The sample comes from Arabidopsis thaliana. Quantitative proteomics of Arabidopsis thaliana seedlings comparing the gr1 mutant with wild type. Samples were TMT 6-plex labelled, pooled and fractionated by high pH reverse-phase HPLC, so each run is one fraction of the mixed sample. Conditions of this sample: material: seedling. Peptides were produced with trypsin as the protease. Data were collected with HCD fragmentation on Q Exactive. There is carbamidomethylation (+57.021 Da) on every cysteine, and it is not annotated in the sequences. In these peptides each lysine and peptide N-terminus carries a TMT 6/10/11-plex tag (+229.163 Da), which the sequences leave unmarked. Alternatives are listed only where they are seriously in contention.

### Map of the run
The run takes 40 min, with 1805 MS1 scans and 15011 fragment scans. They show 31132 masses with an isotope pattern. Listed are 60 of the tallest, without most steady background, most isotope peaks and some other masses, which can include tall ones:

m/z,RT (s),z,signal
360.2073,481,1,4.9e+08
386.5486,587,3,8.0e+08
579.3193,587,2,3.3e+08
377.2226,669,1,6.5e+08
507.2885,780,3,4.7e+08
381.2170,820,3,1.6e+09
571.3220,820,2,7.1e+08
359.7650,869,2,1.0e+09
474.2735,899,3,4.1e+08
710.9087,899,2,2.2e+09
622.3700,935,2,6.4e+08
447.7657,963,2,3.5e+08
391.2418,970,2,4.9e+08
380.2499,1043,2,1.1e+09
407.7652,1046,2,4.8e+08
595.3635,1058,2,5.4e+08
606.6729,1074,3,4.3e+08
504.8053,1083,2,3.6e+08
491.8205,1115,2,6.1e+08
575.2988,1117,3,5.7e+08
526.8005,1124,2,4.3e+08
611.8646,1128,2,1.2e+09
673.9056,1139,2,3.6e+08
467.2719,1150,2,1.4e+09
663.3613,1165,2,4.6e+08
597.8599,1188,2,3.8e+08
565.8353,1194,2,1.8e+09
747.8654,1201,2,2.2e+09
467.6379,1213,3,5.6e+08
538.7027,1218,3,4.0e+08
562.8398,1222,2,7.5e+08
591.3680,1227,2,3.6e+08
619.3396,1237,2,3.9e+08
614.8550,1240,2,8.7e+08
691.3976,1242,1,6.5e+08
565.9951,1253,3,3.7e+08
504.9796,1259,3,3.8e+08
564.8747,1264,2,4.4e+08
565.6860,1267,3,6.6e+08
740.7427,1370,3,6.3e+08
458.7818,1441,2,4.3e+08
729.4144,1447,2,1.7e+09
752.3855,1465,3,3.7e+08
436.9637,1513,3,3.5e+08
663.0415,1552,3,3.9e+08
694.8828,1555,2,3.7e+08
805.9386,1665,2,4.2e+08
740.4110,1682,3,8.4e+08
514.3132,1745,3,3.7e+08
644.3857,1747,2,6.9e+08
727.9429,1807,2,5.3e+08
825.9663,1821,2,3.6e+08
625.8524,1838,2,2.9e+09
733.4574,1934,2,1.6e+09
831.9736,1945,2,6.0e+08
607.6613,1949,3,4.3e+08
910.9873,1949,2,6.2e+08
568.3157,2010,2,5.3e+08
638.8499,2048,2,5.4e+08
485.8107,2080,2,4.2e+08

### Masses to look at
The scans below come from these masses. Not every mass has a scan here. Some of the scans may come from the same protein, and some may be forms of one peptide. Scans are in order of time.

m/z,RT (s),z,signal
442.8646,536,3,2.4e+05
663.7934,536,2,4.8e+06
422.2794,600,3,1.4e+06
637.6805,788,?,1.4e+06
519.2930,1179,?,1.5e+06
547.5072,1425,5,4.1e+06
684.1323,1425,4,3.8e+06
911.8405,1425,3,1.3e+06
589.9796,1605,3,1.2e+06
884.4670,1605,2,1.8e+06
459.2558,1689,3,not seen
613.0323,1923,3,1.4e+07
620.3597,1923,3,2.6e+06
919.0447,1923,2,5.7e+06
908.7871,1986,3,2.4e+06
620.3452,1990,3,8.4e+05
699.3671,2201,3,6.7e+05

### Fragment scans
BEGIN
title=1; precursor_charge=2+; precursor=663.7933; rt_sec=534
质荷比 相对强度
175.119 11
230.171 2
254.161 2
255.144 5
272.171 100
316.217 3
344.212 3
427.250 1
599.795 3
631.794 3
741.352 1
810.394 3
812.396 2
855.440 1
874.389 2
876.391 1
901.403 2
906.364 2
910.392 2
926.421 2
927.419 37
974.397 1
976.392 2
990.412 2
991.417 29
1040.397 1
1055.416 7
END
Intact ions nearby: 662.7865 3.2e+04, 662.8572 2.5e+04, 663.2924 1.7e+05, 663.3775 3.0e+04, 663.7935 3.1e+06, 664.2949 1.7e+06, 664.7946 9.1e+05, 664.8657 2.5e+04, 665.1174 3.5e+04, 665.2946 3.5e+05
ID: NM(+15.99)M(+15.99)CAADPR (0.90)
Ions assigned: 175.119 -> y(1), 230.171 -> intact tag, 254.161 -> y(2)-H2O, 255.144 -> y(2)-NH3, 272.171 -> y(2), 316.217 -> a(1), 344.212 -> b(1), 427.250 -> b(2)-CH4SO, 631.794 -> prec-CH4SO++, 876.391 -> b(6)-CH4SO, 991.417 -> b(7)-CH4SO, 1055.416 -> b(7)

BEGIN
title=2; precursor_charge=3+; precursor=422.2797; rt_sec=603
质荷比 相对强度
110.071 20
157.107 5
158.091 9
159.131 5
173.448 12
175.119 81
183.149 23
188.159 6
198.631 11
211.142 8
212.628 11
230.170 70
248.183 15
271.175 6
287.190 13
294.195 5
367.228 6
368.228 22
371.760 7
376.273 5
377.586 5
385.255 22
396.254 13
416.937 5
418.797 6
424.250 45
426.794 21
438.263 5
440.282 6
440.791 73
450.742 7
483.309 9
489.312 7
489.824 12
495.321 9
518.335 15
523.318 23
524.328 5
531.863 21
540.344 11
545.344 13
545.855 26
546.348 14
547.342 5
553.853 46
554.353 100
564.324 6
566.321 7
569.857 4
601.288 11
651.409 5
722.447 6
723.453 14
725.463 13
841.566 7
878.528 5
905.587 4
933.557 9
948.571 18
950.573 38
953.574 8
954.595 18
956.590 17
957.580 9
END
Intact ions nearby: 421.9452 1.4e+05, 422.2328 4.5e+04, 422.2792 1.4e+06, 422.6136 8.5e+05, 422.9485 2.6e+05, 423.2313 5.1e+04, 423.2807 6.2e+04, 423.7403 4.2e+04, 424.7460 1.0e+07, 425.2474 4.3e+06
ID: GHVKPIR (0.99)
Ions assigned: 110.071 -> Imm-H, 157.107 -> y(1)-H2O, 158.091 -> y(1)-NH3, 175.119 -> y(1), 212.628 -> b(2)++, 230.170 -> intact tag, 271.175 -> y(2)-NH3, 287.190 -> b(1), 368.228 -> y(3)-NH3, 371.760 -> y(4)++, 385.255 -> y(3), 396.254 -> a(2), 424.250 -> b(2), 440.791 -> b(4)++, 489.824 -> y(6)++, 495.321 -> a(3), 523.318 -> b(3), 545.855 -> b(6)++

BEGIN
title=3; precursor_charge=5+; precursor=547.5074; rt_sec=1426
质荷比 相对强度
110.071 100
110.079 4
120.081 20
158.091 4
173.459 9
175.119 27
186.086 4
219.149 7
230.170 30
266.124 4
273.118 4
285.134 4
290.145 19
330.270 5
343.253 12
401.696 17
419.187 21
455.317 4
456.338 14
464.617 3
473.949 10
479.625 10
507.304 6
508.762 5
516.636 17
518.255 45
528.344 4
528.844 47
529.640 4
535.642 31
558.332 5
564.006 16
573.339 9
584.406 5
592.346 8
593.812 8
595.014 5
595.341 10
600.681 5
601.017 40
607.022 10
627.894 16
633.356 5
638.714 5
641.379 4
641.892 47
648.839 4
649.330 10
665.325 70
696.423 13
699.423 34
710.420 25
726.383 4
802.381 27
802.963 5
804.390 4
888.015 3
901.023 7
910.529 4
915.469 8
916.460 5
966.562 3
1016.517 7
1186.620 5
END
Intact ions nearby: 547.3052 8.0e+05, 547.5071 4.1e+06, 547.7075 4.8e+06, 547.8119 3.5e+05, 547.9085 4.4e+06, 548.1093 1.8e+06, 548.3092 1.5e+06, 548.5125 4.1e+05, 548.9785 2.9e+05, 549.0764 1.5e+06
ID: LLQDKPEHQGLTLHFVEDR (0.99)
Ions assigned: 110.071 -> Imm-H, 120.081 -> Imm-F, 158.091 -> y(1)-NH3, 175.119 -> y(1), 186.086 -> int(QG), 230.170 -> intact tag, 266.124 -> int(HQ), 273.118 -> y(2)-NH3, 285.134 -> int(HF), 290.145 -> y(2), 343.253 -> b(1), 401.696 -> y(6)++, 419.187 -> y(3), 455.317 -> int(KP), 456.338 -> b(2), 473.949 -> b(8)+++, 508.762 -> y(8)++, 516.636 -> b(9)+++, 518.255 -> y(4), 528.844 -> b(5)++, 535.642 -> b(10)+++, 573.339 -> b(11)+++, 593.812 -> y(10)++, 607.022 -> b(12)+++, 641.892 -> b(7)++, 648.839 -> y(11)-H2O++, 649.330 -> y(11)-NH3++, 665.325 -> y(5), 699.423 -> b(4), 710.420 -> b(8)++, 802.381 -> y(6), 802.963 -> b(10)++, 901.023 -> b(12)-H2O++, 915.469 -> y(7), 966.562 -> b(13)++, 1016.517 -> y(8), 1186.620 -> y(10)

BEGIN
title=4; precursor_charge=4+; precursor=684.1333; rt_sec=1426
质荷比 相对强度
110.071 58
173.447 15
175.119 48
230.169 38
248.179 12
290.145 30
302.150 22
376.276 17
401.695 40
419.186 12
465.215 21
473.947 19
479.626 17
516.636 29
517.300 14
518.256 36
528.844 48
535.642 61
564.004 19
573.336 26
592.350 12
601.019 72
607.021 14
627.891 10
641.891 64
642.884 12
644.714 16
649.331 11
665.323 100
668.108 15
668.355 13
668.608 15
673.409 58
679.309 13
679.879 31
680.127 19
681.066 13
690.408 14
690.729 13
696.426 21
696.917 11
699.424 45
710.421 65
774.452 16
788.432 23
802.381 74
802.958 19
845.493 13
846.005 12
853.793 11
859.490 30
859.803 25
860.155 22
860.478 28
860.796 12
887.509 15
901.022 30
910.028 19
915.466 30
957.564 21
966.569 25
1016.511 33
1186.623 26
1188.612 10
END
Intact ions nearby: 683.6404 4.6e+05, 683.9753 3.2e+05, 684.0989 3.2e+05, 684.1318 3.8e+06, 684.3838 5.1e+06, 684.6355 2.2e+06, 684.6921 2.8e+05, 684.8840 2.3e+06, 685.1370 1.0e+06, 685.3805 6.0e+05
Same neutral mass as scan 3, at another charge and at about the same time. The peaks in common include scan 3's y(3), y(4), y(5), y(6), y(6)++, y(7), y(8) and y(10).
ID: LLQDKPEHQGLTLHFVEDR (0.99)
Ions assigned: 110.071 -> Imm-H, 175.119 -> y(1), 230.169 -> intact tag, 290.145 -> y(2), 401.695 -> y(6)++, 419.186 -> y(3), 473.947 -> b(8)+++, 516.636 -> b(9)+++, 518.256 -> y(4), 528.844 -> b(5)++, 535.642 -> b(10)+++, 573.336 -> b(11)+++, 607.021 -> b(12)+++, 641.891 -> b(7)++, 644.714 -> b(13)+++, 649.331 -> y(11)-NH3++, 665.323 -> y(5), 679.879 -> prec-NH3++++, 680.127 -> prec-NH3++++ iso1, 690.408 -> b(14)+++, 699.424 -> b(4), 710.421 -> b(8)++, 774.452 -> b(9)++, 802.381 -> y(6), 802.958 -> b(10)++, 853.793 -> b(18)+++, 901.022 -> b(12)-H2O++, 910.028 -> b(12)++, 915.466 -> y(7), 957.564 -> b(13)-H2O++, 966.569 -> b(13)++, 1016.511 -> y(8), 1186.623 -> y(10)

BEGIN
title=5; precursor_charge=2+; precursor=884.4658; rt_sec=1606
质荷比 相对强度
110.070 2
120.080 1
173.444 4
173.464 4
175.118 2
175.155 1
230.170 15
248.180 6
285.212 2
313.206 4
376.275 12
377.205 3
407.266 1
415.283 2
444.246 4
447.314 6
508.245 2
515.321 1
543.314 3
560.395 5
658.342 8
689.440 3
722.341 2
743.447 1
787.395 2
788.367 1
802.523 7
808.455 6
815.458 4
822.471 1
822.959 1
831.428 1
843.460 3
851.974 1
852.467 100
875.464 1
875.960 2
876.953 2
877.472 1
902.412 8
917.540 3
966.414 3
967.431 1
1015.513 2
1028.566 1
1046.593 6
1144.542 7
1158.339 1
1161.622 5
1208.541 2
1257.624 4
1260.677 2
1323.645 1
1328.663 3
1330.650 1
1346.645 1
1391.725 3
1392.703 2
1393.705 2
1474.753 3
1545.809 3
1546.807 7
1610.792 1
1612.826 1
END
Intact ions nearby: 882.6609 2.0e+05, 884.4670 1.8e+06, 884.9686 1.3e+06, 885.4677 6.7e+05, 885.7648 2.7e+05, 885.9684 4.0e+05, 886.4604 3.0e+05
ID: M(+15.99)MVDEDLELAK (0.99)
Ions assigned: 230.170 -> intact tag, 376.275 -> y(1), 377.205 -> b(1), 444.246 -> b(2)-CH4SO, 447.314 -> y(2), 508.245 -> b(2), 543.314 -> b(3)-CH4SO, 560.395 -> y(3), 658.342 -> b(4)-CH4SO, 689.440 -> y(4), 722.341 -> b(4), 802.523 -> y(5), 852.467 -> prec-CH4SO++, 875.464 -> prec-H2O++, 875.960 -> prec-NH3++, 902.412 -> b(6)-CH4SO, 917.540 -> y(6), 966.414 -> b(6), 1046.593 -> y(7), 1144.542 -> b(8)-CH4SO, 1161.622 -> y(8), 1208.541 -> b(8), 1257.624 -> b(9)-CH4SO, 1260.677 -> y(9), 1328.663 -> b(10)-CH4SO, 1391.725 -> y(10)

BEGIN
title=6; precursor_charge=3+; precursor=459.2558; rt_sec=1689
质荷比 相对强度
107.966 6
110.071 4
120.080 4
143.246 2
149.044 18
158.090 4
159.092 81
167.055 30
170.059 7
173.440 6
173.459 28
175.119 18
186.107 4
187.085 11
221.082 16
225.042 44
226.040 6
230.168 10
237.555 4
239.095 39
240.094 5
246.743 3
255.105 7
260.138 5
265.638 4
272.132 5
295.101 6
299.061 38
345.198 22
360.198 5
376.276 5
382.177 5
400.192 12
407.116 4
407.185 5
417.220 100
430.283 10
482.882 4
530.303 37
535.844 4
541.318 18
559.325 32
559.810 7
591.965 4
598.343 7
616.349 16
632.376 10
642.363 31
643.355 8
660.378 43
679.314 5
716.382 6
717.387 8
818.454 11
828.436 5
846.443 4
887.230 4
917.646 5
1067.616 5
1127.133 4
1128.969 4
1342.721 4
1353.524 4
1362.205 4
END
ID: DLTTWIGANR (0.99)
Ions assigned: 158.090 -> y(1)-NH3, 159.092 -> Imm-W, 175.119 -> y(1), 230.168 -> intact tag, 272.132 -> y(2)-NH3, 345.198 -> b(1), 360.198 -> y(3), 400.192 -> y(4)-NH3, 417.220 -> y(4), 430.283 -> a(2), 530.303 -> y(5), 541.318 -> b(3)-H2O, 559.325 -> b(3), 632.376 -> a(4), 642.363 -> b(4)-H2O, 660.378 -> b(4), 716.382 -> y(6), 818.454 -> a(5), 828.436 -> b(5)-H2O, 846.443 -> b(5)

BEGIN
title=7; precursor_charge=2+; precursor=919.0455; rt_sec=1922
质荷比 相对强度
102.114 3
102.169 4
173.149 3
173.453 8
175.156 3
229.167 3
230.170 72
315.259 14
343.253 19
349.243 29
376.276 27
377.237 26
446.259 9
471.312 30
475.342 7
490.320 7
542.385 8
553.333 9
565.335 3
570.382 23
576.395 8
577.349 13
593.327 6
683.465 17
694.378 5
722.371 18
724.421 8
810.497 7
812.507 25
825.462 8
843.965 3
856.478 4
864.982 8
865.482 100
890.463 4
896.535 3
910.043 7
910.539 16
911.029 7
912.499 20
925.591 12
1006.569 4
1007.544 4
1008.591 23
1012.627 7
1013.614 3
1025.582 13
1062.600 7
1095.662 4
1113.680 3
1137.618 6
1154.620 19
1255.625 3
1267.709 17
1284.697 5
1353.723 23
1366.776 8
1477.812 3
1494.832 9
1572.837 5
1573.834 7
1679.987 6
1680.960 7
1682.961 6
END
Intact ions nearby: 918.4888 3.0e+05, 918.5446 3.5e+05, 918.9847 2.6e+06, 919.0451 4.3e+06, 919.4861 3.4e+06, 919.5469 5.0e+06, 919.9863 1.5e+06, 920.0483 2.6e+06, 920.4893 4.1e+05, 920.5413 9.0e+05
ID: IQVIELSTFSNK (0.99)
Ions assigned: 230.170 -> intact tag, 315.259 -> a(1), 343.253 -> b(1), 376.276 -> y(1), 471.312 -> b(2), 490.320 -> y(2), 542.385 -> a(3), 570.382 -> b(3), 577.349 -> y(3), 683.465 -> b(4), 724.421 -> y(4), 812.507 -> b(5), 825.462 -> y(5), 910.043 -> prec-H2O++, 910.539 -> prec-NH3++, 912.499 -> y(6), 925.591 -> b(6), 1012.627 -> b(7), 1025.582 -> y(7), 1095.662 -> b(8)-H2O, 1113.680 -> b(8), 1154.620 -> y(8), 1267.709 -> y(9), 1366.776 -> y(10), 1477.812 -> y(11)-NH3, 1494.832 -> y(11)

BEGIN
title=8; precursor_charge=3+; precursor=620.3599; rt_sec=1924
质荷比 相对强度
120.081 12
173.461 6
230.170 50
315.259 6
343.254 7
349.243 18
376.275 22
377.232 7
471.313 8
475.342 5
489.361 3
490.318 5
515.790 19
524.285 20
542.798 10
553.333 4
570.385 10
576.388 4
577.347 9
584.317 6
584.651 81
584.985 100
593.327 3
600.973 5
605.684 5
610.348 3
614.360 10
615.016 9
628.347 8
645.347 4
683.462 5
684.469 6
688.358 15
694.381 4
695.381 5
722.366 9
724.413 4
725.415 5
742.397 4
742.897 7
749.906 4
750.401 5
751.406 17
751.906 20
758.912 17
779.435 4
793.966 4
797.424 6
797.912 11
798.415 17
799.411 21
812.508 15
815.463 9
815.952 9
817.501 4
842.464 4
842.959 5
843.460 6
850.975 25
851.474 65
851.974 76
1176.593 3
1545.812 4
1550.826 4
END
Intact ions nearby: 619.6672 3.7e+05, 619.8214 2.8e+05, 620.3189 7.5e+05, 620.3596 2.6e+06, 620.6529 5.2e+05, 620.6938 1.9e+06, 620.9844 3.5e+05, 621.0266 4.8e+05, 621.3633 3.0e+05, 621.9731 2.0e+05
ID: unidentified

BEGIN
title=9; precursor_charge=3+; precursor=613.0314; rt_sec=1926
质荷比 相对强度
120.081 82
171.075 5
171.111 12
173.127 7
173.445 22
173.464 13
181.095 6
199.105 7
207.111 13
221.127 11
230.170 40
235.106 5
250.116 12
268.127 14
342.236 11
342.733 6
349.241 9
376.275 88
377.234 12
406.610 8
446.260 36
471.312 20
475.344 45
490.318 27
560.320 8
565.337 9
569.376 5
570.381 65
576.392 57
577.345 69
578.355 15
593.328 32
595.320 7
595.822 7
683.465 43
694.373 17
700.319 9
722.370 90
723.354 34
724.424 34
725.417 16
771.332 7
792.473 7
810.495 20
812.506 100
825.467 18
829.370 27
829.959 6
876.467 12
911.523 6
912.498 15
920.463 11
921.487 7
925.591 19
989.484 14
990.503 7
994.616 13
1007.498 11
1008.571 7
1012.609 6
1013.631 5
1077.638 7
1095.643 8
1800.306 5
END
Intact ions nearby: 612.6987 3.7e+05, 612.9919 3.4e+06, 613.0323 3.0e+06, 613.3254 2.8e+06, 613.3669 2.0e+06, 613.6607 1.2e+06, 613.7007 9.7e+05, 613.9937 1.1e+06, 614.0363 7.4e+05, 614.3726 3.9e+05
The same neutral mass as scan 7, at another charge and at about the same time. The peaks in common include that scan's b(5), b(6), y(1), y(2), y(3), y(4), y(5) and y(6).
ID: IQVIELSTFSNK (0.99)
Ions assigned: 120.081 -> Imm-F, 207.111 -> int(FS-CO), 230.170 -> intact tag, 235.106 -> int(FS), 376.275 -> y(1), 471.312 -> b(2), 490.318 -> y(2), 560.320 -> y(3)-NH3, 570.381 -> b(3), 577.345 -> y(3), 683.465 -> b(4), 724.424 -> y(4), 812.506 -> b(5), 825.467 -> y(5), 912.498 -> y(6), 925.591 -> b(6), 994.616 -> b(7)-H2O

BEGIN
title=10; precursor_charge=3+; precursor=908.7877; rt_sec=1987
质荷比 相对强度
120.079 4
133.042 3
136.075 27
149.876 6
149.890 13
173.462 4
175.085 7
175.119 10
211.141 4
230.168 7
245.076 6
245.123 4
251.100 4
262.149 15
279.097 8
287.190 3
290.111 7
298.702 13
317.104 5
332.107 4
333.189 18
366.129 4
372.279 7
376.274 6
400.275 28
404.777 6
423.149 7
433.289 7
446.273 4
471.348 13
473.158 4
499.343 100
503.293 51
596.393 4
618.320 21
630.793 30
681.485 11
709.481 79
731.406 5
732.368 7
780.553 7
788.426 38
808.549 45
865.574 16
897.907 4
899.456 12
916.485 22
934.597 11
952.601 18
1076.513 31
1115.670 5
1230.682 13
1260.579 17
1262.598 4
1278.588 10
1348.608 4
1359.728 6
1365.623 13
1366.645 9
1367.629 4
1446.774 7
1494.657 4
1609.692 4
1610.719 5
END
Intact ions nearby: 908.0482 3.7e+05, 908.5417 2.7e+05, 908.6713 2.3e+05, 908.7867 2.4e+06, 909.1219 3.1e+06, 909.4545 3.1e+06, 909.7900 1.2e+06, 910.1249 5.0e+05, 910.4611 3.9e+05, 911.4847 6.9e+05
ID: GLVPLVGSYDESW(+15.99)CQGLDGLASR (0.90)
Ions assigned: 133.042 -> Imm-C(cam), 136.075 -> Imm-Y, 175.119 -> y(1), 230.168 -> intact tag, 245.076 -> int(DE), 245.123 -> y(2)-NH3, 251.100 -> int(SY), 262.149 -> y(2), 279.097 -> int(YD), 287.190 -> b(1), 290.111 -> int(SW(+15.99)), 332.107 -> int(DES), 333.189 -> y(3), 366.129 -> int(SYD), 372.279 -> a(2), 400.275 -> b(2), 423.149 -> int(GSYD), 446.273 -> y(4), 471.348 -> a(3), 499.343 -> b(3), 503.293 -> y(5), 596.393 -> b(4), 618.320 -> y(6), 630.793 -> y(11)-H2O++, 681.485 -> a(5), 709.481 -> b(5), 731.406 -> y(7), 780.553 -> a(6), 788.426 -> y(8), 808.549 -> b(6), 865.574 -> b(7), 899.456 -> y(9)-NH3, 916.485 -> y(9), 934.597 -> b(8)-H2O, 952.601 -> b(8), 1076.513 -> y(10), 1115.670 -> b(9), 1230.682 -> b(10), 1260.579 -> y(11)-H2O, 1278.588 -> y(11), 1348.608 -> y(12)-NH3, 1359.728 -> b(11), 1365.623 -> y(12), 1446.774 -> b(12), 1494.657 -> y(13), 1609.692 -> y(14)

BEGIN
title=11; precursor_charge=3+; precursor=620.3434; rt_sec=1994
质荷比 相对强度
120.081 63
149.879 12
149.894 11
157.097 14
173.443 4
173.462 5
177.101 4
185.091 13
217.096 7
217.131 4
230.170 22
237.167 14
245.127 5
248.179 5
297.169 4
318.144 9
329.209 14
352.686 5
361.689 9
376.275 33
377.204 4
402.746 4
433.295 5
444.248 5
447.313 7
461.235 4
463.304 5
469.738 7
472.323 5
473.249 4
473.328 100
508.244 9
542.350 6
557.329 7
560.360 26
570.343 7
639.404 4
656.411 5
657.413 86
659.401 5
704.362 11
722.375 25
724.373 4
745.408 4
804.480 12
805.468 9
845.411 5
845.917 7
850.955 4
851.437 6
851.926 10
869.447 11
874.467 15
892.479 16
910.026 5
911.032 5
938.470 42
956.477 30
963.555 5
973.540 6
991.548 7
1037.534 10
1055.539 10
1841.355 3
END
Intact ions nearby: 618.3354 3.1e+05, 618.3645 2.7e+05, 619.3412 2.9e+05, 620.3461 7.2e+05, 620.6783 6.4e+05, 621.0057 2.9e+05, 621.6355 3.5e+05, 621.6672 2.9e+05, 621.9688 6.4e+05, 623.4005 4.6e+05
ID: M(+15.99)MLTFSVFPSPK (0.85); or MM(+15.99)LTFSVFPSPK (0.15)
Ions assigned, taking the likeliest candidate: 120.081 -> Imm-F, 157.097 -> int(PS-CO), 185.091 -> int(PS), 217.131 -> int(FP-CO), 230.170 -> intact tag, 237.167 -> y(2)++, 245.127 -> int(FP), 329.209 -> y(4)++, 376.275 -> y(1), 377.204 -> b(1), 402.746 -> y(5)++, 444.248 -> b(2)-CH4SO, 473.328 -> y(2), 508.244 -> b(2), 542.350 -> y(3)-H2O, 557.329 -> b(3)-CH4SO, 560.360 -> y(3), 639.404 -> y(4)-H2O, 657.413 -> y(4), 704.362 -> b(4)-H2O, 722.375 -> b(4), 804.480 -> y(5), 851.437 -> b(5)-H2O, 869.447 -> b(5), 892.479 -> b(6)-CH4SO, 938.470 -> b(6)-H2O, 956.477 -> b(6), 991.548 -> b(7)-CH4SO, 1037.534 -> b(7)-H2O, 1055.539 -> b(7)

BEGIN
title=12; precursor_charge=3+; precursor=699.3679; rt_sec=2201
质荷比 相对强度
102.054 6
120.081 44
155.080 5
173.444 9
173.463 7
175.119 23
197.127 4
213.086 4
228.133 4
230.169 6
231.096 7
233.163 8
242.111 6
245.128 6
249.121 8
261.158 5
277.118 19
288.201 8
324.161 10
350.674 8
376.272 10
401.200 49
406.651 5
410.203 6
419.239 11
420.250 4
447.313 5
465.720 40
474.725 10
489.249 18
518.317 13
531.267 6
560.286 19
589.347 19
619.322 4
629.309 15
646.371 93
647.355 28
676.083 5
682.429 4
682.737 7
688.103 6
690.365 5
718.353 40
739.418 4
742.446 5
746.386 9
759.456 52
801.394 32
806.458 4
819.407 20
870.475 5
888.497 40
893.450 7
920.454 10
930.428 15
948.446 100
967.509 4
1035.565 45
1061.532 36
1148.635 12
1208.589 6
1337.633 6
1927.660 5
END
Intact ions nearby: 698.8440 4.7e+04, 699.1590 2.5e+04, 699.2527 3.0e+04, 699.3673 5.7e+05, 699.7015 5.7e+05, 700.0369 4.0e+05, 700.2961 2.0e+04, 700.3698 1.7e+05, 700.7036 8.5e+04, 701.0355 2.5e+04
ID: SGDASATELFELGAVMLR (0.99)
Ions assigned: 102.054 -> Imm-E, 120.081 -> Imm-F, 175.119 -> y(1), 213.086 -> int(TE-H2O), 228.133 -> int(GAV), 230.169 -> intact tag, 231.096 -> int(TE), 233.163 -> int(LF-CO), 249.121 -> int(FE-CO), 261.158 -> int(LF), 277.118 -> int(FE), 288.201 -> y(2), 419.239 -> y(3), 489.249 -> b(3), 518.317 -> y(4), 560.286 -> b(4), 589.347 -> y(5), 629.309 -> b(5)-H2O, 646.371 -> y(6), 690.365 -> a(6), 718.353 -> b(6), 759.456 -> y(7), 801.394 -> b(7)-H2O, 819.407 -> b(7), 870.475 -> y(8)-H2O, 888.497 -> y(8), 920.454 -> a(8), 930.428 -> b(8)-H2O, 948.446 -> b(8), 1035.565 -> y(9), 1061.532 -> b(9), 1148.635 -> y(10), 1208.589 -> b(10), 1337.633 -> b(11)

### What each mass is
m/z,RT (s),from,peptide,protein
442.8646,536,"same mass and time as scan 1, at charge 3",NM(+15.99)M(+15.99)CAADPR,TUBB3 (or a close relative)
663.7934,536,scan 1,NM(+15.99)M(+15.99)CAADPR,TUBB3 (or a close relative)
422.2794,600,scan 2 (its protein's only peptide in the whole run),GHVKPIR,RPS26C (rests on one peptide)
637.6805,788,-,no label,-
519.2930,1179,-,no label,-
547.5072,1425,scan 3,LLQDKPEHQGLTLHFVEDR,Ribosomal RNA small subunit methyltransferase G (A0A178W200)
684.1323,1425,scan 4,LLQDKPEHQGLTLHFVEDR,Ribosomal RNA small subunit methyltransferase G (A0A178W200)
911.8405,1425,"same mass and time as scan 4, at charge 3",LLQDKPEHQGLTLHFVEDR,Ribosomal RNA small subunit methyltransferase G (A0A178W200)
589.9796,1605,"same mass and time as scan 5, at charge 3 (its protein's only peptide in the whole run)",M(+15.99)MVDEDLELAK,GMD1 (or a close relative) (rests on one peptide)
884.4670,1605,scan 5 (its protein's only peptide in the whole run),M(+15.99)MVDEDLELAK,GMD1 (or a close relative) (rests on one peptide)
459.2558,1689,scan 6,DLTTWIGANR,Ribosomal RNA small subunit methyltransferase G (A0A178W200)
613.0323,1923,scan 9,IQVIELSTFSNK,Ribosomal RNA small subunit methyltransferase G (A0A178W200)
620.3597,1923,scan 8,no label,-
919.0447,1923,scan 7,IQVIELSTFSNK,Ribosomal RNA small subunit methyltransferase G (A0A178W200)
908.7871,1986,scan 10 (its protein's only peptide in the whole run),GLVPLVGSYDESW(+15.99)CQGLDGLASR,FBA1 (rests on one peptide)
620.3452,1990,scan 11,M(+15.99)MLTFSVFPSPK (site uncertain),TUBB3 (or a close relative)
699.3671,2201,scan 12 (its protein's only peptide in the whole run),SGDASATELFELGAVMLR,PYG7 (rests on one peptide)

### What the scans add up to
- Scans 1 and 11: 2 peptides of Tubulin beta-3 chain (TUBB3, Q9ASR0). These scans cover residues 163-174 and 298-306 of its 450 residues. Each could also come from a close relative.
- Scans 3, 4, 6, 7 and 9: 3 peptides of Ribosomal RNA small subunit methyltransferase G (At2g45990, A0A178W200). These scans cover residues 130-139, 197-215 and 255-266 of its 268 residues.